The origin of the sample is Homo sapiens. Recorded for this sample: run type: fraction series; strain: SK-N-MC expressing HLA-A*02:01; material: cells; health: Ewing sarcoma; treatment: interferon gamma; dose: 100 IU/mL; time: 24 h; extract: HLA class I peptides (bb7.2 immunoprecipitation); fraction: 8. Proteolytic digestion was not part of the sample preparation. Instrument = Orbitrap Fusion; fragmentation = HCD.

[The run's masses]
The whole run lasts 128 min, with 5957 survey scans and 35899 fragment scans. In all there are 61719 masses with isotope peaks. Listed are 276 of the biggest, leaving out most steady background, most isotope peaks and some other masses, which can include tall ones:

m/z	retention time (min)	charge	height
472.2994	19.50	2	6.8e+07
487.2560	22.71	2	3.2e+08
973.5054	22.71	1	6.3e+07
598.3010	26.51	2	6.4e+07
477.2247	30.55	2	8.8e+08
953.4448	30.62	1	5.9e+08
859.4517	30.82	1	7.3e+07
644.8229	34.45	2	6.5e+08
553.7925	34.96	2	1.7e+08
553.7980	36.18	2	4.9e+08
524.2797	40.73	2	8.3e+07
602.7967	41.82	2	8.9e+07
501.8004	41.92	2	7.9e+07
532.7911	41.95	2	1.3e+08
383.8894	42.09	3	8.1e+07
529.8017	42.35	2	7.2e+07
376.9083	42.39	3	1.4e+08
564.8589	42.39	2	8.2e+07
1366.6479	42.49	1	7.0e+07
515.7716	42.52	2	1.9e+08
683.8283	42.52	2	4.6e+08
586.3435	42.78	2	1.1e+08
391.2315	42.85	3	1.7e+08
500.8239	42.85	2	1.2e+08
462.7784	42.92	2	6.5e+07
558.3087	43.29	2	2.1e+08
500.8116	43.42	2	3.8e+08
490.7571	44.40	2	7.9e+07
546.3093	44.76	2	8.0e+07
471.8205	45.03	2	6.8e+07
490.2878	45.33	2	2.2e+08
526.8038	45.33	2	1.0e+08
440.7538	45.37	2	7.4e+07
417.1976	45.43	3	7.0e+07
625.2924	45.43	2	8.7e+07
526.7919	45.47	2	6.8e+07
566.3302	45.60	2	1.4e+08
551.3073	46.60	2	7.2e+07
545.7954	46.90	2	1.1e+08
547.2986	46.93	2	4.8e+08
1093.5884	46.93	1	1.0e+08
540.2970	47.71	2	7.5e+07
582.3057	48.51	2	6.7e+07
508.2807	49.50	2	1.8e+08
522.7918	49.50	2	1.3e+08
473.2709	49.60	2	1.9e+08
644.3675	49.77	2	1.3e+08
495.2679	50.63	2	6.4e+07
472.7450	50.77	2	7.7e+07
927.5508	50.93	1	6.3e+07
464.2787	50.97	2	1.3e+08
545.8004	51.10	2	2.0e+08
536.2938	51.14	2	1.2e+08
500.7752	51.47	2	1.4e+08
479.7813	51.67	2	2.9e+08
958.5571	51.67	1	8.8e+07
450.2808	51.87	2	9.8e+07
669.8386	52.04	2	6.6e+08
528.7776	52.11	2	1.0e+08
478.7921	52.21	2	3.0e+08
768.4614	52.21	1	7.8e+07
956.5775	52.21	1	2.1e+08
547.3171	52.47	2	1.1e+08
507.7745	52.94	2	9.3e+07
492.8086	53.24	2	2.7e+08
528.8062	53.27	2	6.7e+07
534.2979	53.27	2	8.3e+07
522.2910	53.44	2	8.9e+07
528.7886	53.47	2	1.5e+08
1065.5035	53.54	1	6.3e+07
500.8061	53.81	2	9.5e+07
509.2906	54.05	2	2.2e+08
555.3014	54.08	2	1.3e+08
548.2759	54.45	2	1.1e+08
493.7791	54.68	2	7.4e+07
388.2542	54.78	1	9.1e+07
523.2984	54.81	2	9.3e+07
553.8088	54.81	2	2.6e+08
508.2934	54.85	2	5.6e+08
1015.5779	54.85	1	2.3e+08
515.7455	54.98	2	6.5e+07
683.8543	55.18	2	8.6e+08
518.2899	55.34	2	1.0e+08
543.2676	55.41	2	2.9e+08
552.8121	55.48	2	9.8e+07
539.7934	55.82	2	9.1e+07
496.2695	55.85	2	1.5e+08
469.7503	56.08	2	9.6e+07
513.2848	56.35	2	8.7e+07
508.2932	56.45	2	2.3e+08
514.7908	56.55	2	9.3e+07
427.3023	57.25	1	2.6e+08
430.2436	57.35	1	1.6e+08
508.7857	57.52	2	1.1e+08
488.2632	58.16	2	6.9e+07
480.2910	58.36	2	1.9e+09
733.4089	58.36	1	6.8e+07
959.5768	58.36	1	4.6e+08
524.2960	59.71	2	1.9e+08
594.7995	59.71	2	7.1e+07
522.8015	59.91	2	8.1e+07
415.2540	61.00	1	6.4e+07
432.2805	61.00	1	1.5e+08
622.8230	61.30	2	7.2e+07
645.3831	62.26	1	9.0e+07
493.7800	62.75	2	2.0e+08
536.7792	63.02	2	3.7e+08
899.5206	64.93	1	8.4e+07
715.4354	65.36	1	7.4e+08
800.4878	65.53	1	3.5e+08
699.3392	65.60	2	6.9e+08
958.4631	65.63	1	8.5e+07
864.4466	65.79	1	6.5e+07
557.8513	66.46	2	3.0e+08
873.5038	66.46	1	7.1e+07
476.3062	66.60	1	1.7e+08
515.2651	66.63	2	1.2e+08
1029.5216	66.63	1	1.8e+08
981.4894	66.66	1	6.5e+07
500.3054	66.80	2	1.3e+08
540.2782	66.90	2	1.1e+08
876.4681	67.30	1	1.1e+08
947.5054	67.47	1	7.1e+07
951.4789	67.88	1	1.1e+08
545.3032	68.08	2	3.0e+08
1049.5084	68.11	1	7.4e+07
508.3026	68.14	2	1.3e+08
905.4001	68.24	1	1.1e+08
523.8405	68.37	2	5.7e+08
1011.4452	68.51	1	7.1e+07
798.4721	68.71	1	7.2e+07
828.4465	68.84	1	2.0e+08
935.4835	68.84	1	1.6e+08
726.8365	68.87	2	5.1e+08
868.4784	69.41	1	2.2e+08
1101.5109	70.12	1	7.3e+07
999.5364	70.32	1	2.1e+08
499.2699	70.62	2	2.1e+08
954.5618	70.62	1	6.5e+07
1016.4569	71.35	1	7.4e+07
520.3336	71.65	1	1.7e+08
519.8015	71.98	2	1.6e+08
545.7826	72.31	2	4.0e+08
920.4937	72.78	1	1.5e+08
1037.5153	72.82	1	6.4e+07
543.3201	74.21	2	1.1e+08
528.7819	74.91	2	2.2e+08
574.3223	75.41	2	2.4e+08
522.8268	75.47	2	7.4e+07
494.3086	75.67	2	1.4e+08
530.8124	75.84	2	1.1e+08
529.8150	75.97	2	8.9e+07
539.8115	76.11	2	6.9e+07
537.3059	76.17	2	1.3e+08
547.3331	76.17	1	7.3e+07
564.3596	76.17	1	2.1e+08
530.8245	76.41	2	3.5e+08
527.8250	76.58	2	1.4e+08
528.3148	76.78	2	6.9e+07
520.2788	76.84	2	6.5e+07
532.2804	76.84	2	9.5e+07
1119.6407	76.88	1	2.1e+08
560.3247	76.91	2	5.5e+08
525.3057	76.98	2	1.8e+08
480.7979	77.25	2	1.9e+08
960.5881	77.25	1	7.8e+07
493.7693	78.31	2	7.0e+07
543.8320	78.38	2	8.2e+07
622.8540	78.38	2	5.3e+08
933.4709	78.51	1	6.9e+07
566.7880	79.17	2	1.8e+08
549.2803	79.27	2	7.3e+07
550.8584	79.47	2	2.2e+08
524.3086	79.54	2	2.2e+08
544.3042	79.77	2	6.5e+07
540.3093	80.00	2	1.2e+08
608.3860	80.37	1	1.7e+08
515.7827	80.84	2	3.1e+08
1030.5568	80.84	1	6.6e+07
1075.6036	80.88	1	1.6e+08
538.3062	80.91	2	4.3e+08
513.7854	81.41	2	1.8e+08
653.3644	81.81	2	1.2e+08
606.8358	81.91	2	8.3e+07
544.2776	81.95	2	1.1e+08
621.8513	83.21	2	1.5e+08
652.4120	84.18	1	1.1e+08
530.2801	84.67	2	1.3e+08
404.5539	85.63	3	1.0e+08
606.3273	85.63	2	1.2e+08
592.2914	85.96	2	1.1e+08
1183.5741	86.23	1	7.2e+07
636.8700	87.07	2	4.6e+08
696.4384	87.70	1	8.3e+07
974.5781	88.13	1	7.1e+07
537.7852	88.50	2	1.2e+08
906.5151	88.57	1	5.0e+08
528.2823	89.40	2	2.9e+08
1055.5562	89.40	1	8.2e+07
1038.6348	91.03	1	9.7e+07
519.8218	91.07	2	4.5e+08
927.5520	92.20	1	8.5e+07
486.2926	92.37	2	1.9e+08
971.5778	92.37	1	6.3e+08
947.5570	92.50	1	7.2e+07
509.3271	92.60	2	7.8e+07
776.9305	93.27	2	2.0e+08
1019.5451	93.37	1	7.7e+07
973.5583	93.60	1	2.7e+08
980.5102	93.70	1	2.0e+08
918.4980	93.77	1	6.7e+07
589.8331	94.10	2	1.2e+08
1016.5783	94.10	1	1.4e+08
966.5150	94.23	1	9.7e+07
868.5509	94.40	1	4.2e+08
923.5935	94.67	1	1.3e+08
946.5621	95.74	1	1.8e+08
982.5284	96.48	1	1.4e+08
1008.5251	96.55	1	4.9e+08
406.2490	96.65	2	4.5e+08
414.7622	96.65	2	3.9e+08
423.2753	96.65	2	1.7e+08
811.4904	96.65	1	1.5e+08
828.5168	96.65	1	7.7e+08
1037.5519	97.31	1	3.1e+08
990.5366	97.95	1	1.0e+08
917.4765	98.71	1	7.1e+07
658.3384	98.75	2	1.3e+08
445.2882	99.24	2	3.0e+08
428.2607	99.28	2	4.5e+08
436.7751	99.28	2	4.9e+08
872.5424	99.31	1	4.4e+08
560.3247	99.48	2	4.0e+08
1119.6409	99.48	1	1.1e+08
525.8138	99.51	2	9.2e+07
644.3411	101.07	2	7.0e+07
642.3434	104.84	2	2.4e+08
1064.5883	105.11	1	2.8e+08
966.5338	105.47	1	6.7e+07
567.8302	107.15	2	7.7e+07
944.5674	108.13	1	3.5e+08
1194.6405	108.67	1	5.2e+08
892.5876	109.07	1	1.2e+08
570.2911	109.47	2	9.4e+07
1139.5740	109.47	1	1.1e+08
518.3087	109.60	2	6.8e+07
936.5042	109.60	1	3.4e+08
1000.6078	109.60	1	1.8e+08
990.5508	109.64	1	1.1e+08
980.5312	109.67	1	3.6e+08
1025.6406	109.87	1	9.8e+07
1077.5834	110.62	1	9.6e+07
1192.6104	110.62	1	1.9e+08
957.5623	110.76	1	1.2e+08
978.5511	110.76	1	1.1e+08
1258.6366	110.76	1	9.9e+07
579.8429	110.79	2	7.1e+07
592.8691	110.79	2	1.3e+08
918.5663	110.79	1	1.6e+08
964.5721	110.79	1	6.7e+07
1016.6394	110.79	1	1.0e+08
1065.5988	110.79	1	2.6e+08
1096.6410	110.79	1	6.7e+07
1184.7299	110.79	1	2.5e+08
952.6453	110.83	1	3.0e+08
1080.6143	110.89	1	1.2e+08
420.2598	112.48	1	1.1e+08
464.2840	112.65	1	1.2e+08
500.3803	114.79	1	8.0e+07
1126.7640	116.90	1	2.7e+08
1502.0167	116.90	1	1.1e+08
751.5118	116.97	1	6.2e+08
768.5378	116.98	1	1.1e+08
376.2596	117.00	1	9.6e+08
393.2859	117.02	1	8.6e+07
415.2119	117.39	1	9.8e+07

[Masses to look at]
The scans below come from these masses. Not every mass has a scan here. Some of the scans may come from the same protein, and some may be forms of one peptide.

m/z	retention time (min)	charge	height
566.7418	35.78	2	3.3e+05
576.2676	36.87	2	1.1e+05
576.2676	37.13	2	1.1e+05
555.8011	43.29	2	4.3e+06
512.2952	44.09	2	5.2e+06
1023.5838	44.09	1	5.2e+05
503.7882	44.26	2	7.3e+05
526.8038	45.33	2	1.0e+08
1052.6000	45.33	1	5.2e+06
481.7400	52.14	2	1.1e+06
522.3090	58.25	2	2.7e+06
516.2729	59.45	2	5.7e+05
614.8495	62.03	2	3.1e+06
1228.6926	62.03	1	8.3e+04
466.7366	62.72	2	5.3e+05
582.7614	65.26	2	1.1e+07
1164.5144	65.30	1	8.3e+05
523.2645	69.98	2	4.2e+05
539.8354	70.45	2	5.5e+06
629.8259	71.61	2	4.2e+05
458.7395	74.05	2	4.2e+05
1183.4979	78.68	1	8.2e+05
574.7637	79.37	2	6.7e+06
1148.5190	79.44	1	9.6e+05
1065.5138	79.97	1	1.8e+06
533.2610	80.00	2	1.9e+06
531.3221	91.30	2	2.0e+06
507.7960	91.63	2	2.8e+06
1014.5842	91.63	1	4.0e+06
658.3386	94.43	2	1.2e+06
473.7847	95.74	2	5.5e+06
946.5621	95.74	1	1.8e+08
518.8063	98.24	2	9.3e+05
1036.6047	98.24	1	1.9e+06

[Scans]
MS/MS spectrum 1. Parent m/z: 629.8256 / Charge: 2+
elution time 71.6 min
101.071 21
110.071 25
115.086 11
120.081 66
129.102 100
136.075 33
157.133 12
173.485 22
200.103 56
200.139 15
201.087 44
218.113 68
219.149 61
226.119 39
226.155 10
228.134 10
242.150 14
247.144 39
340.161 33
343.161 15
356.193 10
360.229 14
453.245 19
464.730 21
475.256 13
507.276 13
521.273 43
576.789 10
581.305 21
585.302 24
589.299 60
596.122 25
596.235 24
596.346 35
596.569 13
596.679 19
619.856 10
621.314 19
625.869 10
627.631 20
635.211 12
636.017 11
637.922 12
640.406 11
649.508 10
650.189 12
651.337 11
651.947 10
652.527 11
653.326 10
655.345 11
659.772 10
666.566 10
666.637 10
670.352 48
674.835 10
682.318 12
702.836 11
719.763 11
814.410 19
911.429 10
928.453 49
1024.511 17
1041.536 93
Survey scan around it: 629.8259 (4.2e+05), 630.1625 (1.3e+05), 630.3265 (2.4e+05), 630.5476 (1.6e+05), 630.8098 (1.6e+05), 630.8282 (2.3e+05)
Interpretation: FVIDNPQNIQA
Chance of being right: 99%
What each peak is:
| m/z | ion |
|---|---|
| 218.11 | y2 +QA |
| 670.35 | y6 |
| 247.14 | b2 +FV |
| 360.23 | b3 +I |
| 475.26 | b4 +D |
| 589.30 | b5 +N |
| 814.41 | b7 +PQ |
| 928.45 | b8 +N |
| 1041.54 | b9 +I |
| 200.10 | y2-H2O |
| 201.09 | y2-NH3 |
| 653.33 | y6-NH3 |
| 911.43 | b8-NH3 |
| 1024.51 | b9-NH3 |
| 219.15 | a2 |
| 621.31 | prec-NH3(2+) |
| 200.14 | internal NI-CO |
| 226.12 | internal PQ |
| 228.13 | internal NI |
| 242.15 | internal IQ |
| 340.16 | internal NPQ |
| 343.16 | internal IDN |
| 356.19 | internal QNI |
| 453.25 | internal PQNI |
| 581.31 | internal PQNIQ |
| 101.07 | imm. Q |
| 120.08 | imm. F |

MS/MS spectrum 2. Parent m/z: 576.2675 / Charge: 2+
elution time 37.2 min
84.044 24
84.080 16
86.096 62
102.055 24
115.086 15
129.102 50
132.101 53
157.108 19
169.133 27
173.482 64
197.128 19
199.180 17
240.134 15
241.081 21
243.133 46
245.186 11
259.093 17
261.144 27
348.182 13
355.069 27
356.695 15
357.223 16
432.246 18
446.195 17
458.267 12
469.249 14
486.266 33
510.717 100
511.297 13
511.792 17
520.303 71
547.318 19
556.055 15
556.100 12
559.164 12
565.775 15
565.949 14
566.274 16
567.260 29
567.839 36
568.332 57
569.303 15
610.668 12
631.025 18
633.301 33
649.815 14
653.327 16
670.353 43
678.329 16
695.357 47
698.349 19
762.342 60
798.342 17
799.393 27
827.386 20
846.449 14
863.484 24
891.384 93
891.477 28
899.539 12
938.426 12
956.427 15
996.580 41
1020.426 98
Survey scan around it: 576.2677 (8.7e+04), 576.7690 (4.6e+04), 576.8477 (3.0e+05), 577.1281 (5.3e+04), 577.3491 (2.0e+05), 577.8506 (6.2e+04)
Interpretation: RISEM(ox)EEEL
Chance of being right: 99%
What each peak is:
| m/z | ion |
|---|---|
| 132.10 | y1 +L |
| 261.14 | y2 +E |
| 357.22 | b3 +RIS |
| 486.27 | b4 +E |
| 633.30 | b5 +M(ox) |
| 762.34 | b6 +E |
| 891.38 | b7 +E |
| 446.20 | b7(2+) |
| 1020.43 | b8 +E |
| 510.72 | b8(2+) |
| 243.13 | y2-H2O |
| 569.30 | b5-CH4SO |
| 698.35 | b6-CH4SO |
| 827.39 | b7-CH4SO |
| 956.43 | b8-CH4SO |
| 458.27 | a4 |
| 567.26 | prec-H2O(2+) |
| 84.04 | imm. E-H2O |
| 86.10 | imm. L/I |
| 102.06 | imm. E |

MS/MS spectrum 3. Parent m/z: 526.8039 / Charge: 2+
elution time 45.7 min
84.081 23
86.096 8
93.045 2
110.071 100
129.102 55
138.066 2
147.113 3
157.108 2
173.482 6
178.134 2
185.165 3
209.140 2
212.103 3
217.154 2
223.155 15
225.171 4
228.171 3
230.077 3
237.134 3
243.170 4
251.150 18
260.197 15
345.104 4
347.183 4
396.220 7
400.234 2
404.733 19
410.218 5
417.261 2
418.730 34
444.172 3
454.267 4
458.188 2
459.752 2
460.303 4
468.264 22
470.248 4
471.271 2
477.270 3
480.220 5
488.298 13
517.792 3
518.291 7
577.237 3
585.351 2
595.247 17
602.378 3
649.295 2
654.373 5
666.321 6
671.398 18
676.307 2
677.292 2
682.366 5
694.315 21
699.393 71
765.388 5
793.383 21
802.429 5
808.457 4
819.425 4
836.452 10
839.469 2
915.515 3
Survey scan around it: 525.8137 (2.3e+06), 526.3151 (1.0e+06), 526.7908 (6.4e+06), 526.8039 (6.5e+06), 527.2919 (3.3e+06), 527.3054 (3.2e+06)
Interpretation: RIFAPNHVV
Chance of being right: 99%
What each peak is:
| m/z | ion |
|---|---|
| 217.15 | y2 +VV |
| 417.26 | b3 +RIF |
| 488.30 | b4 +A |
| 585.35 | b5 +P |
| 699.39 | b6 +N |
| 836.45 | b7 +H |
| 418.73 | b7(2+) |
| 400.23 | b3-NH3 |
| 471.27 | b4-NH3 |
| 682.37 | b6-NH3 |
| 819.43 | b7-NH3 |
| 410.22 | b7-NH3(2+) |
| 459.75 | b8-NH3(2+) |
| 460.30 | a4 |
| 671.40 | a6 |
| 808.46 | a7 |
| 518.29 | prec-NH3(2+) |
| 209.14 | internal HV-CO |
| 212.10 | internal PN |
| 237.13 | internal HV |
| 86.10 | imm. L/I |
| 110.07 | imm. H |
Likely interfering peptide: HLNDDVVKI/2 at m/z 526.79, with b2 251.15, y2 260.20, b4 480.22, b5 595.25, b6 694.32, b7 793.38, y7 802.43, y8 915.52

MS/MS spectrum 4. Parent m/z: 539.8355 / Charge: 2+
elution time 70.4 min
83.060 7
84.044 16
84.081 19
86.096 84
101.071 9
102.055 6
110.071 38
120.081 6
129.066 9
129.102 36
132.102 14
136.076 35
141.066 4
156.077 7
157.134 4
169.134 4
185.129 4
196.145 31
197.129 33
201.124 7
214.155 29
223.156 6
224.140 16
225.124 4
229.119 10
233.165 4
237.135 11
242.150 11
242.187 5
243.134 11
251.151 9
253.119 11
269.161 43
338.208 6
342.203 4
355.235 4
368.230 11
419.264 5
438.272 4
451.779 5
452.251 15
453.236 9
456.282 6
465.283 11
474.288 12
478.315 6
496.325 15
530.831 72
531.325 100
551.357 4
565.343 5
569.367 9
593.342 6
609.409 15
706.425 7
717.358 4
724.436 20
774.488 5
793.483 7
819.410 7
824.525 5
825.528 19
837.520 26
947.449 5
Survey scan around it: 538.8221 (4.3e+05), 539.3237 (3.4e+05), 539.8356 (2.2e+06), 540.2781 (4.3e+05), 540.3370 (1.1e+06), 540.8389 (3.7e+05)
Interpretation: QLLDIKVHL
Chance of being right: 99%
What each peak is:
| m/z | ion |
|---|---|
| 132.10 | y1 +L |
| 269.16 | y2 +H |
| 368.23 | y3 +V |
| 496.33 | y4 +K |
| 609.41 | y5 +I |
| 724.44 | y6 +D |
| 837.52 | y7 +L |
| 419.26 | y7(2+) |
| 242.15 | b2 +QL |
| 355.24 | b3 +L |
| 474.29 | b8(2+) |
| 251.15 | y2-H2O |
| 478.32 | y4-H2O |
| 706.43 | y6-H2O |
| 224.14 | b2-H2O |
| 225.12 | b2-NH3 |
| 338.21 | b3-NH3 |
| 452.25 | b4-H2O |
| 453.24 | b4-NH3 |
| 793.48 | b7-NH3 |
| 465.28 | b8-H2O(2+) |
| 101.07 | a1 |
| 214.16 | a2 |
| 530.83 | prec-H2O(2+) |
| 531.33 | prec-NH3(2+) |
| 201.12 | internal LD-CO |
| 229.12 | internal LD |
| 237.14 | internal VH |
| 242.19 | internal IK |
| 342.20 | internal LLD |
| 456.28 | internal DIKV |
| 84.04 | imm. Q-NH3 |
| 84.08 | imm. K-NH3 |
| 86.10 | imm. L/I |
| 110.07 | imm. H |

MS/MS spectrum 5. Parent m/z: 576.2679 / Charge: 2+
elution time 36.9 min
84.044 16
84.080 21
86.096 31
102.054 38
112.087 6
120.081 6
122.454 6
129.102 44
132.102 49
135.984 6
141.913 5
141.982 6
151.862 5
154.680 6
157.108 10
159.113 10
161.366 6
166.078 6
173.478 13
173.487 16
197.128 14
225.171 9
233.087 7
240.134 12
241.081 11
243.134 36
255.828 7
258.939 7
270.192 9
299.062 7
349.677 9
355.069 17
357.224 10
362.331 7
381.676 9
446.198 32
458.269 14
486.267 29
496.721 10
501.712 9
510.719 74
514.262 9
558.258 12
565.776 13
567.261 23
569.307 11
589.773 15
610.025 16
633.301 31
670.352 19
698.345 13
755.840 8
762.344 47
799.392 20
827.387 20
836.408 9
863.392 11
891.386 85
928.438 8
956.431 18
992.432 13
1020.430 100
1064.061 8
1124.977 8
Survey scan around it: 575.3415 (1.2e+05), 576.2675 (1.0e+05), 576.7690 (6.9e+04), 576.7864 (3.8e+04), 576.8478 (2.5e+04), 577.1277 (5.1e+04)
The same precursor as scan 2 and at about the same time. Recurring here: that scan's b4, b5, b6, b7, b7(2+), b8, b8(2+) and y1.
Interpretation: RISEM(ox)EEEL
Chance of being right: 99%
What each peak is:
| m/z | ion |
|---|---|
| 132.10 | y1 +L |
| 270.19 | b2 +RI |
| 357.22 | b3 +S |
| 486.27 | b4 +E |
| 633.30 | b5 +M(ox) |
| 762.34 | b6 +E |
| 381.68 | b6(2+) |
| 891.39 | b7 +E |
| 446.20 | b7(2+) |
| 1020.43 | b8 +E |
| 510.72 | b8(2+) |
| 243.13 | y2-H2O |
| 569.31 | b5-CH4SO |
| 698.35 | b6-CH4SO |
| 827.39 | b7-CH4SO |
| 956.43 | b8-CH4SO |
| 501.71 | b8-H2O(2+) |
| 458.27 | a4 |
| 863.39 | a7 |
| 992.43 | a8 |
| 567.26 | prec-H2O(2+) |
| 84.04 | imm. E-H2O |
| 86.10 | imm. L/I |
| 102.05 | imm. E |
| 112.09 | imm. R-NH3 |

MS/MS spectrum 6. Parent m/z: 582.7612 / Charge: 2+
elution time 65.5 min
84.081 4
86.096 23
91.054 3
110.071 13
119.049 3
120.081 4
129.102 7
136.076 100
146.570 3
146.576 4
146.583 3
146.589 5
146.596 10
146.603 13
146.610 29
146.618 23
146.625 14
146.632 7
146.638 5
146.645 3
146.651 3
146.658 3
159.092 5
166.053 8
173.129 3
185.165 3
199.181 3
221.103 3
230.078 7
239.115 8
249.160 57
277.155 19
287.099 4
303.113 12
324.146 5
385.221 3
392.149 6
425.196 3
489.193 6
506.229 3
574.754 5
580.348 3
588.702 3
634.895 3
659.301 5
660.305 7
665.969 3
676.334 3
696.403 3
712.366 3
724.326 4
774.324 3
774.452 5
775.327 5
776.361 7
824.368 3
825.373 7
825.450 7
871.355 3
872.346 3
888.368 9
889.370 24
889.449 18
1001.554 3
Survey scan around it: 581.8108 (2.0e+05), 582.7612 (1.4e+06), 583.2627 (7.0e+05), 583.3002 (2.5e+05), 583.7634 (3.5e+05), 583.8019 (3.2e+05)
Interpretation: YLNDGLWHM(ox)
Chance of being right: 99%
What each peak is:
| m/z | ion |
|---|---|
| 166.05 | y1 +M(ox) |
| 303.11 | y2 +H |
| 489.19 | y3 +W |
| 659.30 | y5 +GL |
| 774.32 | y6 +D |
| 888.37 | y7 +N |
| 277.16 | b2 +YL |
| 506.23 | b4 +ND |
| 676.33 | b6 +GL |
| 239.12 | y2-CH4SO |
| 425.20 | y3-CH4SO |
| 824.37 | y7-CH4SO |
| 249.16 | a2 |
| 230.08 | internal ND |
| 287.10 | internal NDG |
| 324.15 | internal WH |
| 86.10 | imm. L/I |
| 110.07 | imm. H |
| 136.08 | imm. Y |
| 159.09 | imm. W |

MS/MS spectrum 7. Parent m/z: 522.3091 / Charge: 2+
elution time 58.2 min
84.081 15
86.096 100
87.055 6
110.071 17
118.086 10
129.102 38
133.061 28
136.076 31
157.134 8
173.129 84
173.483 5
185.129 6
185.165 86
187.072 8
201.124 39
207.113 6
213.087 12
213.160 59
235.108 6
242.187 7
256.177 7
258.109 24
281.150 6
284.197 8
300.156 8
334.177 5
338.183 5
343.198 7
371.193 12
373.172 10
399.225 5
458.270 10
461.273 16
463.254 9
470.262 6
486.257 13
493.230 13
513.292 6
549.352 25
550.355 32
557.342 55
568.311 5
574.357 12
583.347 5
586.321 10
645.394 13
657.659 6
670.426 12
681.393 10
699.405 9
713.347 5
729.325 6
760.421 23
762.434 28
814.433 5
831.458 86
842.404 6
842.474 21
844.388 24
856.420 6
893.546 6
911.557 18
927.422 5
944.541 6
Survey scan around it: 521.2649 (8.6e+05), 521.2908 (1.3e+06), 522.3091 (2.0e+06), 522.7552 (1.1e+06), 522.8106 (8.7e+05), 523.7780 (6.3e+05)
Interpretation: VLADALKSIN
Chance of being right: 99%
What each peak is:
| m/z | ion |
|---|---|
| 133.06 | y1 +N |
| 461.27 | y4 +KSI |
| 574.36 | y5 +L |
| 645.39 | y6 +A |
| 760.42 | y7 +D |
| 831.46 | y8 +A |
| 944.54 | y9 +L |
| 213.16 | b2 +VL |
| 284.20 | b3 +A |
| 399.23 | b4 +D |
| 470.26 | b5 +A |
| 583.35 | b6 +L |
| 911.56 | b9 +KSI |
| 814.43 | y8-NH3 |
| 893.55 | b9-H2O |
| 185.17 | a2 |
| 157.13 | internal LA-CO |
| 185.13 | internal LA |
| 187.07 | internal AD |
| 242.19 | internal LK |
| 258.11 | internal ADA |
| 300.16 | internal LAD |
| 371.19 | internal LADA |
| 84.08 | imm. K-NH3 |
| 86.10 | imm. L/I |
| 87.06 | imm. N |
Likely interfering peptide: SLGDIPVSRV/2 at m/z 521.80, with y1 118.09, b2 201.12, b4 373.17, b5 486.26, y5 557.34, y6 670.43, y8 842.47

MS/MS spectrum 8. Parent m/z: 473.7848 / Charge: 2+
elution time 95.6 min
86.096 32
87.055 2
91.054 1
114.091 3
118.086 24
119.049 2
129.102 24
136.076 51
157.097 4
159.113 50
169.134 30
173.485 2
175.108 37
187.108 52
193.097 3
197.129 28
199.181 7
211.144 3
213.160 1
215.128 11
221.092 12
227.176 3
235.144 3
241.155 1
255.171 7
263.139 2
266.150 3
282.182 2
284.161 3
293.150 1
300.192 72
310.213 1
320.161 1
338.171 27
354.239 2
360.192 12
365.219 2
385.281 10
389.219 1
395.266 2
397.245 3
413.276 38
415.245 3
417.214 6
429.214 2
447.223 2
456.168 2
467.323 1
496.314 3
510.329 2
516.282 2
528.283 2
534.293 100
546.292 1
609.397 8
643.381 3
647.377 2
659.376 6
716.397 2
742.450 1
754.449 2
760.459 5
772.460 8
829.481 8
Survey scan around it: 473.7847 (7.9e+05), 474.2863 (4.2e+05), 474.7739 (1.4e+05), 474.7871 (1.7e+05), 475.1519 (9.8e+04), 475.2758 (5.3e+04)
Interpretation: SVLIPVYGV
Chance of being right: 99%
What each peak is:
| m/z | ion |
|---|---|
| 118.09 | y1 +V |
| 175.11 | y2 +G |
| 338.17 | y3 +Y |
| 534.29 | y5 +PV |
| 647.38 | y6 +I |
| 760.46 | y7 +L |
| 187.11 | b2 +SV |
| 300.19 | b3 +L |
| 413.28 | b4 +I |
| 510.33 | b5 +P |
| 609.40 | b6 +V |
| 772.46 | b7 +Y |
| 829.48 | b8 +G |
| 157.10 | y2-H2O |
| 320.16 | y3-H2O |
| 282.18 | b3-H2O |
| 395.27 | b4-H2O |
| 754.45 | b7-H2O |
| 159.11 | a2 |
| 385.28 | a4 |
| 169.13 | internal PV-CO |
| 193.10 | internal YG-CO |
| 197.13 | internal PV |
| 199.18 | internal LI-CO |
| 211.14 | internal IP |
| 213.16 | internal VL |
| 221.09 | internal YG |
| 227.18 | internal LI |
| 235.14 | internal VY-CO |
| 263.14 | internal VY |
| 310.21 | internal IPV |
| 360.19 | internal PVY |
| 417.21 | internal PVYG |
| 86.10 | imm. L/I |
| 136.08 | imm. Y |

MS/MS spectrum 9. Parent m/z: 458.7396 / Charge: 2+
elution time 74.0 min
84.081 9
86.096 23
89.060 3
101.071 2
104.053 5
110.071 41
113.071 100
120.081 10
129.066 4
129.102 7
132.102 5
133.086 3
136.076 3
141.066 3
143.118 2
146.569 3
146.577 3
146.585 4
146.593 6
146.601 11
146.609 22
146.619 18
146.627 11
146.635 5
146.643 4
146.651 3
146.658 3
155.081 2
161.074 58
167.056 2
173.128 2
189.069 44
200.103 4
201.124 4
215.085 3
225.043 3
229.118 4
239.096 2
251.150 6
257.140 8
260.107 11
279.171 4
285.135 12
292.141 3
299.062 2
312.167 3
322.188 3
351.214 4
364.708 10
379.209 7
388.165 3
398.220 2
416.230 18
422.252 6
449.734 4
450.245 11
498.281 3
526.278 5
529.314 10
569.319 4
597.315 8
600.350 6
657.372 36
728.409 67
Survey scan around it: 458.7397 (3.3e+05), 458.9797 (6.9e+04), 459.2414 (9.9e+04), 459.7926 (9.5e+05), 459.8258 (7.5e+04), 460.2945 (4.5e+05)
Interpretation: GMAGAIHFL
Chance of being right: 99%
What each peak is:
| m/z | ion |
|---|---|
| 132.10 | y1 +L |
| 279.17 | y2 +F |
| 416.23 | y3 +H |
| 529.31 | y4 +I |
| 600.35 | y5 +A |
| 657.37 | y6 +G |
| 728.41 | y7 +A |
| 364.71 | y7(2+) |
| 189.07 | b2 +GM |
| 260.11 | b3 +A |
| 388.17 | b5 +GA |
| 398.22 | y3-H2O |
| 161.07 | a2 |
| 449.73 | prec-H2O(2+) |
| 101.07 | internal AG-CO |
| 129.07 | internal AG |
| 200.10 | internal AGA |
| 251.15 | internal IH |
| 257.14 | internal HF-CO |
| 285.14 | internal HF |
| 322.19 | internal AIH |
| 379.21 | internal GAIH |
| 86.10 | imm. L/I |
| 104.05 | imm. M |
| 110.07 | imm. H |
| 120.08 | imm. F |

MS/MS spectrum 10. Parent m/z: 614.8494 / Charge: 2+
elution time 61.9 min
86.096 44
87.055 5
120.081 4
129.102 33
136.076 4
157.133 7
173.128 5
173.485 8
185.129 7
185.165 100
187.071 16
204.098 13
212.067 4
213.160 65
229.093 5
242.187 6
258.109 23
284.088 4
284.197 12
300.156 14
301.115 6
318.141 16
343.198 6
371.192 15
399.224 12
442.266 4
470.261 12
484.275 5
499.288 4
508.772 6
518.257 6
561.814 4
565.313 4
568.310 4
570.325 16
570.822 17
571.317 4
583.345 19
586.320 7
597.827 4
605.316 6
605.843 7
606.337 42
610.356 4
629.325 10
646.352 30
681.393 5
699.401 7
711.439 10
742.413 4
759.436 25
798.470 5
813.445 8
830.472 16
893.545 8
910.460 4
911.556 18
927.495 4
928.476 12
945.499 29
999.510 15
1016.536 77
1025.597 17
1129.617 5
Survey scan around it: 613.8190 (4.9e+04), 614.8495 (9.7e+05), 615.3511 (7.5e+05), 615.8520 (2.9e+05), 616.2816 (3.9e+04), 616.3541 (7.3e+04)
Compared with scan 7, this peptide measures about 185.08 Da heavier. Recurring here: that scan's b2, b3, b4, b5, b6 and b9. Shifted by that mass: scan 7's y1 to 318.14 (y3 here), y4 to 646.35 (y6 here), y5 to 759.44 (y7 here), y6 to 830.47 (y8 here), y7 to 945.50 (y9 here).
Interpretation: VLADALKSINNA
Chance of being right: 99%
What each peak is:
| m/z | ion |
|---|---|
| 204.10 | y2 +NA |
| 318.14 | y3 +N |
| 518.26 | y5 +SI |
| 646.35 | y6 +K |
| 759.44 | y7 +L |
| 830.47 | y8 +A |
| 945.50 | y9 +D |
| 1016.54 | y10 +A |
| 508.77 | y10(2+) |
| 1129.62 | y11 +L |
| 565.31 | y11(2+) |
| 213.16 | b2 +VL |
| 284.20 | b3 +A |
| 399.22 | b4 +D |
| 470.26 | b5 +A |
| 583.35 | b6 +L |
| 711.44 | b7 +K |
| 798.47 | b8 +S |
| 911.56 | b9 +I |
| 1025.60 | b10 +N |
| 570.33 | b11(2+) +N |
| 187.07 | y2-NH3 |
| 301.12 | y3-NH3 |
| 629.33 | y6-NH3 |
| 742.41 | y7-NH3 |
| 813.45 | y8-NH3 |
| 927.50 | y9-H2O |
| 928.48 | y9-NH3 |
| 999.51 | y10-NH3 |
| 893.55 | b9-H2O |
| 561.81 | b11-NH3(2+) |
| 185.17 | a2 |
| 442.27 | a5 |
| 605.84 | prec-H2O(2+) |
| 606.34 | prec-NH3(2+) |
| 157.13 | internal LA-CO |
| 185.13 | internal LA |
| 229.09 | internal NN |
| 242.19 | internal LK |
| 258.11 | internal ADA |
| 300.16 | internal LAD |
| 371.19 | internal LADA |
| 86.10 | imm. L/I |
| 87.06 | imm. N |
| 570.82 | b11(2+) M+1 |

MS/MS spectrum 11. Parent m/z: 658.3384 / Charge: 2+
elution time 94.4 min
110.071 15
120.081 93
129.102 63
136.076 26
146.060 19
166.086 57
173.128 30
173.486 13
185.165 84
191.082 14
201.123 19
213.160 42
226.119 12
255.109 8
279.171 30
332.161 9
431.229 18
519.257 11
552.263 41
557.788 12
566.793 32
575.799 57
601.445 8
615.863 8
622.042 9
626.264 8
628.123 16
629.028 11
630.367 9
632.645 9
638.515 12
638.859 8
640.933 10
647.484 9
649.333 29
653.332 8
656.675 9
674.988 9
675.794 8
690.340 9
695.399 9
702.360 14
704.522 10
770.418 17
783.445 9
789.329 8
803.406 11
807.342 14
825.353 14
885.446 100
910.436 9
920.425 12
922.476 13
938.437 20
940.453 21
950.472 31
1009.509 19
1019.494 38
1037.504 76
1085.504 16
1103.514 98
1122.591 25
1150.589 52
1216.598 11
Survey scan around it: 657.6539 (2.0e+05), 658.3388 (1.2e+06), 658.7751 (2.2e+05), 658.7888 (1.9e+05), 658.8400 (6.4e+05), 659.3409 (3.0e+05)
Interpretation: not identified

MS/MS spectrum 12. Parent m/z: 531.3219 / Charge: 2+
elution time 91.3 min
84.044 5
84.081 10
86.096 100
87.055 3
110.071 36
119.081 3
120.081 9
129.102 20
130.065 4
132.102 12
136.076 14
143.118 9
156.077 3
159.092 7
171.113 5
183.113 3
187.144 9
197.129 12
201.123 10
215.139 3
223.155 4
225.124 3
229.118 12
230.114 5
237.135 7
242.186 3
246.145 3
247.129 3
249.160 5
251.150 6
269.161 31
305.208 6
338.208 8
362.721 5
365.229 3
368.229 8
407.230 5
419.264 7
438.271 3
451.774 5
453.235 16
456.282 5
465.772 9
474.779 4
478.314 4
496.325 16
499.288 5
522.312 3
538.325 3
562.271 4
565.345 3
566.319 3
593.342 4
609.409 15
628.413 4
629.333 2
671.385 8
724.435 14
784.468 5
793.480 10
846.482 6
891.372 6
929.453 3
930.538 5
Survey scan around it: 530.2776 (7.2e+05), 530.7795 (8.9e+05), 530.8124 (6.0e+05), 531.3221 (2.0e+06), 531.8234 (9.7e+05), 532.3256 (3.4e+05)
Against scan 4, this peptide measures about 17.03 Da lighter. Shared peaks include scan 4's y1, y2, y3, y4, y5, y6 and y7(2+). Moved by the same mass, divided by the ion's charge: scan 4's b2 to 225.12, b3 to 338.21, b8(2+) to 465.77.
Interpretation: (pyro)-QLLDIKVHL
Chance of being right: 99%
What each peak is:
| m/z | ion |
|---|---|
| 132.10 | y1 +L |
| 269.16 | y2 +H |
| 368.23 | y3 +V |
| 496.33 | y4 +K |
| 609.41 | y5 +I |
| 305.21 | y5(2+) |
| 724.44 | y6 +D |
| 362.72 | y6(2+) |
| 419.26 | y7(2+) +L |
| 225.12 | b2 +(pyro)-QL |
| 338.21 | b3 +L |
| 453.24 | b4 +D |
| 566.32 | b5 +I |
| 793.48 | b7 +KV |
| 930.54 | b8 +H |
| 465.77 | b8(2+) |
| 251.15 | y2-H2O |
| 478.31 | y4-H2O |
| 84.04 | a1 |
| 197.13 | a2 |
| 538.33 | a5 |
| 522.31 | prec-H2O(2+) |
| 201.12 | internal LD-CO |
| 229.12 | internal LD |
| 237.14 | internal VH |
| 242.19 | internal IK |
| 365.23 | internal KVH |
| 456.28 | internal DIKV |
| 84.08 | imm. K-NH3 |
| 86.10 | imm. L/I |
| 110.07 | imm. H |

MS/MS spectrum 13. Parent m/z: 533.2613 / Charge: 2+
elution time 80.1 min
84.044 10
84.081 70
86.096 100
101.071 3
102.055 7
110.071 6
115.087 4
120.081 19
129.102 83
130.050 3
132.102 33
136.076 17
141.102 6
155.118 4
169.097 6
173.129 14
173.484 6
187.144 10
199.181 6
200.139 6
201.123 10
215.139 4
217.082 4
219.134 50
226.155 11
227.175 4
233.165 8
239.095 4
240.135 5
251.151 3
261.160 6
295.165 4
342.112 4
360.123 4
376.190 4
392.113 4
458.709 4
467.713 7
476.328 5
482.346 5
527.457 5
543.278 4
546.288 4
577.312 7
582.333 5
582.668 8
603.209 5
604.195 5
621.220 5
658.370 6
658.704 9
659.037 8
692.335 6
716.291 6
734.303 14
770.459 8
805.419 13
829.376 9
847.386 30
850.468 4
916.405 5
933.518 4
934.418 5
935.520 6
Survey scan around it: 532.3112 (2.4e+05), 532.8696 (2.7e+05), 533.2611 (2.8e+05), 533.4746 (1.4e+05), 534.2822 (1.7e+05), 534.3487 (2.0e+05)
Interpretation: ESM(ox)EQLLSL
Chance of being right: 95%
What each peak is:
| m/z | ion |
|---|---|
| 132.10 | y1 +L |
| 219.13 | y2 +S |
| 217.08 | b2 +ES |
| 621.22 | b5 +M(ox)EQ |
| 734.30 | b6 +L |
| 847.39 | b7 +L |
| 934.42 | b8 +S |
| 201.12 | y2-H2O |
| 603.21 | b5-H2O |
| 604.20 | b5-NH3 |
| 716.29 | b6-H2O |
| 829.38 | b7-H2O |
| 916.41 | b8-H2O |
| 102.06 | a1 |
| 84.04 | imm. E-H2O |
| 86.10 | imm. L/I |
| 101.07 | imm. Q |

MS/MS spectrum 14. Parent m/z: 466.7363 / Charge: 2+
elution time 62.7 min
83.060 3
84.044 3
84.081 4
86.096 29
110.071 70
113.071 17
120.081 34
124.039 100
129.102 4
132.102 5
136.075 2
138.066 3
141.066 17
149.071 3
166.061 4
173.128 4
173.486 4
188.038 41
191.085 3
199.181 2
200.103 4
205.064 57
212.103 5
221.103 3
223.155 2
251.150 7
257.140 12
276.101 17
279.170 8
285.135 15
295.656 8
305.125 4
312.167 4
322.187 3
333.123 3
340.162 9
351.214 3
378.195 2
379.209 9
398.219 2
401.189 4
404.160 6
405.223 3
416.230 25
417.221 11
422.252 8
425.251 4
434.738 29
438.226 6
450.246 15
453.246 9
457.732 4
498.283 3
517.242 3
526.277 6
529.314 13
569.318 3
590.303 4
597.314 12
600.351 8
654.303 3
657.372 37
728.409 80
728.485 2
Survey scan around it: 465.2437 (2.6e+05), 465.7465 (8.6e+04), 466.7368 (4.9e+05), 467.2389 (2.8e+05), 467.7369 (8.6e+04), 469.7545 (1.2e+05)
Relative to scan 9, the neutral mass is about 15.99 Da heavier. The peaks in common include that scan's y1, y2, y3, y4, y5, y6 and y7. Moved by the same mass: scan 9's b2 to 205.06, b3 to 276.10, b5 to 404.16.
Interpretation: GM(ox)AGAIHFL
Chance of being right: 99%
What each peak is:
| m/z | ion |
|---|---|
| 132.10 | y1 +L |
| 279.17 | y2 +F |
| 416.23 | y3 +H |
| 529.31 | y4 +I |
| 600.35 | y5 +A |
| 657.37 | y6 +G |
| 728.41 | y7 +A |
| 438.23 | y8(2+) +M(ox) |
| 205.06 | b2 +GM(ox) |
| 276.10 | b3 +A |
| 333.12 | b4 +G |
| 404.16 | b5 +A |
| 517.24 | b6 +I |
| 654.30 | b7 +H |
| 401.19 | b8(2+) +F |
| 398.22 | y3-H2O |
| 141.07 | b2-CH4SO |
| 212.10 | b3-CH4SO |
| 340.16 | b5-CH4SO |
| 453.25 | b6-CH4SO |
| 590.30 | b7-CH4SO |
| 434.74 | prec-CH4SO(2+) |
| 457.73 | prec-H2O(2+) |
| 200.10 | internal AGA |
| 223.16 | internal IH-CO |
| 251.15 | internal IH |
| 257.14 | internal HF-CO |
| 285.14 | internal HF |
| 322.19 | internal AIH |
| 379.21 | internal GAIH |
| 86.10 | imm. L/I |
| 110.07 | imm. H |
| 120.08 | imm. F |

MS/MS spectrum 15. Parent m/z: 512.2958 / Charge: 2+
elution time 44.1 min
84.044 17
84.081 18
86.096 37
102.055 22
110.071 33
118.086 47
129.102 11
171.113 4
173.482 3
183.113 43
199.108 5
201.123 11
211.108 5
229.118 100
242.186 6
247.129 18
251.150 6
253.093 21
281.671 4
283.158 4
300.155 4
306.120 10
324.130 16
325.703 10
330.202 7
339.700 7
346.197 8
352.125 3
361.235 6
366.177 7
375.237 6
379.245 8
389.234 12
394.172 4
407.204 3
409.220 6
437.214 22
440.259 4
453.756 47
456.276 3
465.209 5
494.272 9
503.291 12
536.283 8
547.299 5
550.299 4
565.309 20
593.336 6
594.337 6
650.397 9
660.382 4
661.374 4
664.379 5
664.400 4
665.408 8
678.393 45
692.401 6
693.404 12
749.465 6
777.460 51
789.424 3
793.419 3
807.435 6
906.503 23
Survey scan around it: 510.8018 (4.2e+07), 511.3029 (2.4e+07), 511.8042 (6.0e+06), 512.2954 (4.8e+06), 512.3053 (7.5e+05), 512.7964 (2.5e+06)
Interpretation: KLHDAIVEV
Chance of being right: 99%
What each peak is:
| m/z | ion |
|---|---|
| 118.09 | y1 +V |
| 247.13 | y2 +E |
| 346.20 | y3 +V |
| 242.19 | b2 +KL |
| 379.25 | b3 +H |
| 494.27 | b4 +D |
| 565.31 | b5 +A |
| 283.16 | b5(2+) |
| 678.39 | b6 +I |
| 339.70 | b6(2+) |
| 777.46 | b7 +V |
| 389.23 | b7(2+) |
| 906.50 | b8 +E |
| 453.76 | b8(2+) |
| 229.12 | y2-H2O |
| 361.24 | b3-H2O |
| 547.30 | b5-H2O |
| 660.38 | b6-H2O |
| 650.40 | a6 |
| 749.47 | a7 |
| 503.29 | prec-H2O(2+) |
| 251.15 | internal LH |
| 253.09 | internal HD |
| 300.16 | internal DAI |
| 324.13 | internal HDA |
| 366.18 | internal LHD |
| 437.21 | internal LHDA |
| 84.04 | imm. E-H2O |
| 84.08 | imm. K-NH3 |
| 86.10 | imm. L/I |
| 102.06 | imm. E |
| 110.07 | imm. H |

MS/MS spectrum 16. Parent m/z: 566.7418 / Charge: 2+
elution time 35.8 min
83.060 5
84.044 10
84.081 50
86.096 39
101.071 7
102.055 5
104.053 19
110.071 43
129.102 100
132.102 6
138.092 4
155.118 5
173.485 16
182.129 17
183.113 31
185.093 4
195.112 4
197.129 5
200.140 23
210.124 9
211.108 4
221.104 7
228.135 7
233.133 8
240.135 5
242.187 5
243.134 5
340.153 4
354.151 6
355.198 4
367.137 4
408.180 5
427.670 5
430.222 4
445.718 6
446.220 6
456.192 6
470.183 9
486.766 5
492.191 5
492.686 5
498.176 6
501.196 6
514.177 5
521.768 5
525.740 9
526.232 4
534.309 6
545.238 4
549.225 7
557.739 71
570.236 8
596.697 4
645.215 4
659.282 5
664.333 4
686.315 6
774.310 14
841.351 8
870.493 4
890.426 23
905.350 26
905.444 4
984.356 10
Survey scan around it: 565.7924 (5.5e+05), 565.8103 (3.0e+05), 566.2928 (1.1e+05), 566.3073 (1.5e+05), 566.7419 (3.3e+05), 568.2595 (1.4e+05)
Interpretation: QVMDNHM(ox)EL
Chance of being right: 99%
What each peak is:
| m/z | ion |
|---|---|
| 132.10 | y1 +L |
| 408.18 | y3 +M(ox)E |
| 545.24 | y4 +H |
| 659.28 | y5 +N |
| 774.31 | y6 +D |
| 905.35 | y7 +M |
| 228.14 | b2 +QV |
| 501.20 | b8(2+) |
| 243.13 | y2-H2O |
| 841.35 | y7-CH4SO |
| 210.12 | b2-H2O |
| 211.11 | b2-NH3 |
| 456.19 | b4-H2O |
| 570.24 | b5-H2O |
| 354.15 | b6-H2O(2+) |
| 427.67 | b7-H2O(2+) |
| 984.36 | b8-NH3 |
| 492.19 | b8-H2O(2+) |
| 492.69 | b8-NH3(2+) |
| 101.07 | a1 |
| 200.14 | a2 |
| 557.74 | prec-H2O(2+) |
| 367.14 | internal DNH |
| 498.18 | internal MDNH |
| 84.04 | imm. E-H2O |
| 86.10 | imm. L/I |
| 102.06 | imm. E |
| 104.05 | imm. M |
| 110.07 | imm. H |

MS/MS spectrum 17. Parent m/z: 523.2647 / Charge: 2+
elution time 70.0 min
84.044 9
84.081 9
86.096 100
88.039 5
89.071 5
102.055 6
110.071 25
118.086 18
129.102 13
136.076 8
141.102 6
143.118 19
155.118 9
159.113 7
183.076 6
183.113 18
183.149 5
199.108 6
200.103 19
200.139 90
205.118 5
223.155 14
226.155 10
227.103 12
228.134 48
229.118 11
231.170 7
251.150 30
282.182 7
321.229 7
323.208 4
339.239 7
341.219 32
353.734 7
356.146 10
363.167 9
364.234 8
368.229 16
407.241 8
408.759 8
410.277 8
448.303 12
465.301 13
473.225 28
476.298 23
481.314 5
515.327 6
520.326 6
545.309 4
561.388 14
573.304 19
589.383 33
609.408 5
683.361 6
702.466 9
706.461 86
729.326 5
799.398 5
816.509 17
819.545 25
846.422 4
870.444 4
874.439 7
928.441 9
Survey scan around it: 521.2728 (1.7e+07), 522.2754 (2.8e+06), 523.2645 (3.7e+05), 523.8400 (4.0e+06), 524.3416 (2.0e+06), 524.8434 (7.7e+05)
Interpretation: AQYPLPEEV
Chance of being right: 99%
What each peak is:
| m/z | ion |
|---|---|
| 118.09 | y1 +V |
| 473.23 | y4 +PEE |
| 683.36 | y6 +PL |
| 846.42 | y7 +Y |
| 200.10 | b2 +AQ |
| 363.17 | b3 +Y |
| 573.30 | b5 +PL |
| 799.40 | b7 +PE |
| 928.44 | b8 +E |
| 229.12 | y2-H2O |
| 183.08 | b2-NH3 |
| 545.31 | a5 |
| 356.15 | internal PEE |
| 84.04 | imm. E-H2O |
| 86.10 | imm. L/I |
| 102.06 | imm. E |
| 136.08 | imm. Y |
Likely interfering peptide: NLLPKLHIV/2 at m/z 523.84, with b2 228.13, y2 231.17, b3 341.22, y3 368.23, y4 481.31, y5 609.41, y6 706.46, b7 816.51, y7 819.55

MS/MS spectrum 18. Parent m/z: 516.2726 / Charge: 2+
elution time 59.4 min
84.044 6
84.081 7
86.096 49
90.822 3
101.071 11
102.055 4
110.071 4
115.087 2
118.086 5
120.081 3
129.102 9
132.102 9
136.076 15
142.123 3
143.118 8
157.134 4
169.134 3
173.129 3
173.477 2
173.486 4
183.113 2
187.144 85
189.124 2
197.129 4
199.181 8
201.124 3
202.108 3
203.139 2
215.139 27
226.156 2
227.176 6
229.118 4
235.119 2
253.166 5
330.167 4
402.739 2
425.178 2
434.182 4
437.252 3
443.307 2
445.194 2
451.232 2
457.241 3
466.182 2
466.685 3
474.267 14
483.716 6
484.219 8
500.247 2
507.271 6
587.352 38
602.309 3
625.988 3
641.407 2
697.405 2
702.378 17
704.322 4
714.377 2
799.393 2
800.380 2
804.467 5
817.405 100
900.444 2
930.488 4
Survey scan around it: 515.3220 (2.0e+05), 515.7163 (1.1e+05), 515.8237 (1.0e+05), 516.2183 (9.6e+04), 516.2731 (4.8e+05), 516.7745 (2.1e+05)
Interpretation: TLDDLREGI
Chance of being right: 99%
What each peak is:
| m/z | ion |
|---|---|
| 132.10 | y1 +I |
| 189.12 | y2 +G |
| 474.27 | y4 +RE |
| 587.35 | y5 +L |
| 702.38 | y6 +D |
| 817.41 | y7 +D |
| 930.49 | y8 +L |
| 215.14 | b2 +TL |
| 330.17 | b3 +D |
| 445.19 | b4 +D |
| 714.38 | b6 +LR |
| 900.44 | b8 +EG |
| 457.24 | y4-NH3 |
| 799.39 | y7-H2O |
| 800.38 | y7-NH3 |
| 197.13 | b2-H2O |
| 187.14 | a2 |
| 507.27 | prec-H2O(2+) |
| 201.12 | internal LD-CO |
| 229.12 | internal LD |
| 500.25 | internal DDLR |
| 84.04 | imm. E-H2O |
| 86.10 | imm. L/I |
| 102.06 | imm. E |

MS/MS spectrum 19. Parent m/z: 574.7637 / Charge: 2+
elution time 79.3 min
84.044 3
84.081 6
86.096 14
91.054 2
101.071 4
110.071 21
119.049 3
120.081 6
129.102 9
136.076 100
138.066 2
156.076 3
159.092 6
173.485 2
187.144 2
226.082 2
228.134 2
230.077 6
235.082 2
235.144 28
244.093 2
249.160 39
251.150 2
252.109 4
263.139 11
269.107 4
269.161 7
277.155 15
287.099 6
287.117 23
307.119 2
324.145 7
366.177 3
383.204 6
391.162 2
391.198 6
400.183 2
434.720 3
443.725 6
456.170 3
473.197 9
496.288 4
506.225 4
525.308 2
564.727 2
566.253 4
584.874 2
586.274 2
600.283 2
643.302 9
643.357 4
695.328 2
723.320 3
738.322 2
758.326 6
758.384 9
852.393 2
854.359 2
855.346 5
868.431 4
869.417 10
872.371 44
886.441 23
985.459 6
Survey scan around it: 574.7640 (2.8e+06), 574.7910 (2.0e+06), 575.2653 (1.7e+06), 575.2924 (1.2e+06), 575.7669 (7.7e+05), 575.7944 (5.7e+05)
Relative to scan 6, the neutral mass is about 16.00 Da lighter. Recurring here: that scan's b2 and b4. Shifted by that mass: scan 6's y2 to 287.12, y3 to 473.20, y5 to 643.30, y6 to 758.33, y7 to 872.37.
Interpretation: YLNDGLWHM
Chance of being right: 99%
What each peak is:
| m/z | ion |
|---|---|
| 287.12 | y2 +HM |
| 473.20 | y3 +W |
| 643.30 | y5 +GL |
| 758.33 | y6 +D |
| 872.37 | y7 +N |
| 985.46 | y8 +L |
| 277.16 | b2 +YL |
| 391.20 | b3 +N |
| 506.23 | b4 +D |
| 269.11 | y2-H2O |
| 854.36 | y7-H2O |
| 855.35 | y7-NH3 |
| 249.16 | a2 |
| 566.25 | prec-NH3(2+) |
| 228.13 | internal LN |
| 230.08 | internal ND |
| 287.10 | internal NDG |
| 324.15 | internal WH |
| 400.18 | internal LNDG |
| 86.10 | imm. L/I |
| 110.07 | imm. H |
| 136.08 | imm. Y |
| 159.09 | imm. W |
Likely interfering peptide: YVQDFLNHL/2 at m/z 574.79, with b2 263.14, y2 269.16, y3 383.20, y4 496.29, y5 643.36, y6 758.38, y7 886.44

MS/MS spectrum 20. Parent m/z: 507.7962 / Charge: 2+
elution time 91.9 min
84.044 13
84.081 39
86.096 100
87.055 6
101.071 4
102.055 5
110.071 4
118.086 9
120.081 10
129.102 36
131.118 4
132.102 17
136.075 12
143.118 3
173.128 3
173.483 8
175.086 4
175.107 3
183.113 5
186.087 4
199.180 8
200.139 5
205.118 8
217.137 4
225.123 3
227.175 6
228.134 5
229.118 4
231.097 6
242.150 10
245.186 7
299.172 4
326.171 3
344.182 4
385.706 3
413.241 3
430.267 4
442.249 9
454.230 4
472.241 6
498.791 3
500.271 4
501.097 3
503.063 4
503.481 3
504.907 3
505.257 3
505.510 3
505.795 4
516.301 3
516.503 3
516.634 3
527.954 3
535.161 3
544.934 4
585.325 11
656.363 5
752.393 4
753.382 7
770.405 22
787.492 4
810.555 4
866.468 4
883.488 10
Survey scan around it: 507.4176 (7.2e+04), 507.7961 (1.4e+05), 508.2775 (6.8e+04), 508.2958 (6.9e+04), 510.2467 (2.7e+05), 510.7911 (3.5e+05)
Interpretation: LQTEIANLL
Chance of being right: 99%
What each peak is:
| m/z | ion |
|---|---|
| 132.10 | y1 +L |
| 245.19 | y2 +L |
| 430.27 | y4 +AN |
| 242.15 | b2 +LQ |
| 472.24 | b4 +TE |
| 585.33 | b5 +I |
| 656.36 | b6 +A |
| 770.41 | b7 +N |
| 883.49 | b8 +L |
| 227.18 | y2-H2O |
| 413.24 | y4-NH3 |
| 225.12 | b2-NH3 |
| 326.17 | b3-NH3 |
| 454.23 | b4-H2O |
| 752.39 | b7-H2O |
| 753.38 | b7-NH3 |
| 866.47 | b8-NH3 |
| 498.79 | prec-H2O(2+) |
| 186.09 | internal AN |
| 200.14 | internal NL-CO |
| 228.13 | internal NL |
| 231.10 | internal TE |
| 299.17 | internal IAN |
| 344.18 | internal TEI |
| 84.04 | imm. E-H2O |
| 86.10 | imm. L/I |
| 87.06 | imm. N |
| 101.07 | imm. Q |
| 102.06 | imm. E |

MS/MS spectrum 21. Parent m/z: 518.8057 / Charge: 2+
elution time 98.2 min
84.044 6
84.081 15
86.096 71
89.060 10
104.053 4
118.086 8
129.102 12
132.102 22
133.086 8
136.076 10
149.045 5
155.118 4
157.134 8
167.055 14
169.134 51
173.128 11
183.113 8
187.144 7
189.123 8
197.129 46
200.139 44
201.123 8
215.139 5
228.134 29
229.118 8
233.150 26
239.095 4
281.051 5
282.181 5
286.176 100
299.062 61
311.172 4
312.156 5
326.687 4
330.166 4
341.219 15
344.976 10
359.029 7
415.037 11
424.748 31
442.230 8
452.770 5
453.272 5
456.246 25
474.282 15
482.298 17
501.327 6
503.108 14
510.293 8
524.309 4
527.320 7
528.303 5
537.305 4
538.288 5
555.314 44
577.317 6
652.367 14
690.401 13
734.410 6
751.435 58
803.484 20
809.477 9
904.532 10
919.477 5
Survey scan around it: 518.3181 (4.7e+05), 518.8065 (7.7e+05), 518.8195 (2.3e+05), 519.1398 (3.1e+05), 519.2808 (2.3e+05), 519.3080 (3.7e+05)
Interpretation: NLLDVPVPVA
Chance of being right: 99%
What each peak is:
| m/z | ion |
|---|---|
| 189.12 | y2 +VA |
| 286.18 | y3 +P |
| 482.30 | y5 +PV |
| 809.48 | y8 +LDV |
| 228.13 | b2 +NL |
| 341.22 | b3 +L |
| 456.25 | b4 +D |
| 555.31 | b5 +V |
| 652.37 | b6 +P |
| 751.44 | b7 +V |
| 537.31 | b5-H2O |
| 538.29 | b5-NH3 |
| 734.41 | b7-NH3 |
| 200.14 | a2 |
| 527.32 | a5 |
| 510.29 | prec-NH3(2+) |
| 169.13 | internal VP-CO |
| 197.13 | internal VP |
| 201.12 | internal LD-CO |
| 229.12 | internal LD |
| 312.16 | internal DVP |
| 86.10 | imm. L/I |
Likely interfering peptide: KLFGMIITI/2 at m/z 518.32, with y1 132.10, y2 233.15, b5 577.32, b6 690.40, b7 803.48, b8 904.53

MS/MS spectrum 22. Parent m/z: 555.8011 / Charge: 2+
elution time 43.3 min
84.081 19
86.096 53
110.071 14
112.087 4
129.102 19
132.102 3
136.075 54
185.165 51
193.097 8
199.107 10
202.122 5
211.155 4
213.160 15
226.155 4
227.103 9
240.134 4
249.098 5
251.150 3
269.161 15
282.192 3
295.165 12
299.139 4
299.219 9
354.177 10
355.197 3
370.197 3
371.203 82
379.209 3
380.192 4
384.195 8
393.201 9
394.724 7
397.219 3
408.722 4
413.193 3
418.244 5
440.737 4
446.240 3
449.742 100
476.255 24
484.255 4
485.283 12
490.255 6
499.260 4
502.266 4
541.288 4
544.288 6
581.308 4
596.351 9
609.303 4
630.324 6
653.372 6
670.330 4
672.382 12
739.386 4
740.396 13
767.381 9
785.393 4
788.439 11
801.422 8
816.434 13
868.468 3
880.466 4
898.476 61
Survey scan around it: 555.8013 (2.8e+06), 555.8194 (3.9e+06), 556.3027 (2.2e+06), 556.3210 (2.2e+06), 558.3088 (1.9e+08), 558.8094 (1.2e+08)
Interpretation: RVDPKGYYL
Chance of being right: 99%
What each peak is:
| m/z | ion |
|---|---|
| 132.10 | y1 +L |
| 295.17 | y2 +Y |
| 740.40 | y6 |
| 371.20 | b3 +RVD |
| 596.35 | b5 +PK |
| 653.37 | b6 +G |
| 816.43 | b7 +Y |
| 408.72 | b7(2+) |
| 490.26 | b8(2+) +Y |
| 354.18 | b3-NH3 |
| 788.44 | a7 |
| 446.24 | internal PKGY |
| 609.30 | internal PKGYY |
| 84.08 | imm. K-NH3 |
| 86.10 | imm. L/I |
| 112.09 | imm. R-NH3 |
| 136.08 | imm. Y |

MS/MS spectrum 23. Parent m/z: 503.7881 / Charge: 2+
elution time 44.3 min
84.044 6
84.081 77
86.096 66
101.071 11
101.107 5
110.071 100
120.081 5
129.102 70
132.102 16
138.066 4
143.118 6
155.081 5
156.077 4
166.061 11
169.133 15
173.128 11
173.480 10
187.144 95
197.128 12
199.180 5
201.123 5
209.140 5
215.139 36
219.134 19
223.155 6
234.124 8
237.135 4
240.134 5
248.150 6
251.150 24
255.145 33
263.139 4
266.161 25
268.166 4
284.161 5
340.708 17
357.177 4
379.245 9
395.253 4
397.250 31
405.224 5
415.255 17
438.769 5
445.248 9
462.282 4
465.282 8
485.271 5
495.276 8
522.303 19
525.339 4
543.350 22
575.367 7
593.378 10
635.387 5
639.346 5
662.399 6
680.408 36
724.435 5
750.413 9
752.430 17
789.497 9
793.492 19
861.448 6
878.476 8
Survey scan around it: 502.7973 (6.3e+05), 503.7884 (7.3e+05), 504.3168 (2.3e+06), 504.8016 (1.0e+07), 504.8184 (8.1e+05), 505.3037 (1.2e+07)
Interpretation: KQDLPGIHV
Chance of being right: 99%
What each peak is:
| m/z | ion |
|---|---|
| 255.15 | y2 +HV |
| 522.30 | y5 +PGI |
| 635.39 | y6 +L |
| 750.41 | y7 +D |
| 878.48 | y8 +Q |
| 485.27 | b4 |
| 639.35 | b6 +PG |
| 752.43 | b7 +I |
| 445.25 | b8(2+) +H |
| 237.14 | y2-H2O |
| 861.45 | y8-NH3 |
| 240.13 | b2-NH3 |
| 101.11 | a1 |
| 724.44 | a7 |
| 495.28 | prec-NH3(2+) |
| 268.17 | internal LPG |
| 357.18 | internal QDL |
| 405.22 | internal PGIH |
| 84.04 | imm. Q-NH3 |
| 84.08 | imm. K-NH3 |
| 86.10 | imm. L/I |
| 101.07 | imm. Q |
| 110.07 | imm. H |
Likely interfering peptide: TLIHKPVSL/2 at m/z 504.32, with y1 132.10, b2 215.14, y2 219.13, y4 415.26, b4 465.28, y5 543.35, b5 593.38, y6 680.41, b7 789.50, y7 793.49

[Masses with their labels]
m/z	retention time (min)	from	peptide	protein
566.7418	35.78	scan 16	QVMDNHM(ox)EL	GSTM5
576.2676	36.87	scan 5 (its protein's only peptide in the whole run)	RISEM(ox)EEEL	PPP1R12A (rests on one peptide)
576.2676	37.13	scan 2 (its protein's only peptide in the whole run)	RISEM(ox)EEEL	PPP1R12A (rests on one peptide)
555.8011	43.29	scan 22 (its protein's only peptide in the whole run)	RVDPKGYYL	PLCB2 (rests on one peptide)
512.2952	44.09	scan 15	KLHDAIVEV	DNM1L
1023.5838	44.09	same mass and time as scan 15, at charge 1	KLHDAIVEV	DNM1L
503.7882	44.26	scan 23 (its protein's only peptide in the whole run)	KQDLPGIHV	PLEKHG2 (rests on one peptide)
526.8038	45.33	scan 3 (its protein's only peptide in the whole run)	RIFAPNHVV	RPL18A (rests on one peptide)
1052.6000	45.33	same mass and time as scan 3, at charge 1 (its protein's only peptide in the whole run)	RIFAPNHVV	RPL18A (rests on one peptide)
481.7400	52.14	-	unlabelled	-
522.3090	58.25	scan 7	VLADALKSIN	RPS15A
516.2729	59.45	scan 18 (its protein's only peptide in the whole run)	TLDDLREGI	VPS13C (rests on one peptide)
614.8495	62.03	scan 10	VLADALKSINNA	RPS15A
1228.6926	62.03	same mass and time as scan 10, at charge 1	VLADALKSINNA	RPS15A
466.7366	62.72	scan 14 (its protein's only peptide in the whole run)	GM(ox)AGAIHFL	LANCL2 (rests on one peptide)
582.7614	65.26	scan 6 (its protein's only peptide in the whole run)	YLNDGLWHM(ox)	MCTS1 (or a close relative) (rests on one peptide)
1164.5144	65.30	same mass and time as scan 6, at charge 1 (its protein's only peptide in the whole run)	YLNDGLWHM(ox)	MCTS1 (or a close relative) (rests on one peptide)
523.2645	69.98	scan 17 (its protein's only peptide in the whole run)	AQYPLPEEV	GATA3 (rests on one peptide)
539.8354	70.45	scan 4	QLLDIKVHL	KRT27 (or a close relative), a contaminant
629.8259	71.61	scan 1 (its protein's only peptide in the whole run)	FVIDNPQNIQA	PLXNA1 (rests on one peptide)
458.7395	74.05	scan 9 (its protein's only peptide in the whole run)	GMAGAIHFL	LANCL2 (rests on one peptide)
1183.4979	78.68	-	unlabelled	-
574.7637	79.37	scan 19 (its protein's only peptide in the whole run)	YLNDGLWHM	MCTS1 (or a close relative) (rests on one peptide)
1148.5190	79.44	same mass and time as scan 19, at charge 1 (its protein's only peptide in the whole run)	YLNDGLWHM	MCTS1 (or a close relative) (rests on one peptide)
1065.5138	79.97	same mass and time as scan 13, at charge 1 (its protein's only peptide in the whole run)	ESM(ox)EQLLSL	CENPBD1P (rests on one peptide)
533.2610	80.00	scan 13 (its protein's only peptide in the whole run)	ESM(ox)EQLLSL	CENPBD1P (rests on one peptide)
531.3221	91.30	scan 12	(pyro)-QLLDIKVHL	KRT27 (or a close relative), a contaminant
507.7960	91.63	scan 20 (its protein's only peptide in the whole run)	LQTEIANLL	FOS (rests on one peptide)
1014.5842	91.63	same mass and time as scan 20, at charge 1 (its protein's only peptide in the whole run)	LQTEIANLL	FOS (rests on one peptide)
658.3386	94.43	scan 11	unlabelled	-
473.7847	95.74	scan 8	SVLIPVYGV	RHOBTB3
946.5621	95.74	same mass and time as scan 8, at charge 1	SVLIPVYGV	RHOBTB3
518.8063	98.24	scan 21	NLLDVPVPVA	DNM1L
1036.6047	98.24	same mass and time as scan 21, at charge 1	NLLDVPVPVA	DNM1L

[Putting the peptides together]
- Scans 7 and 10: 2 peptides of Small ribosomal subunit protein uS8 (RPS15A, P62244). These scans cover residues 6-17 of its 130 residues.
- Scans 15 and 21: 2 peptides of Dynamin-1-like protein (DNM1L, O00429). These scans cover residues 459-467 and 624-633 of its 736 residues.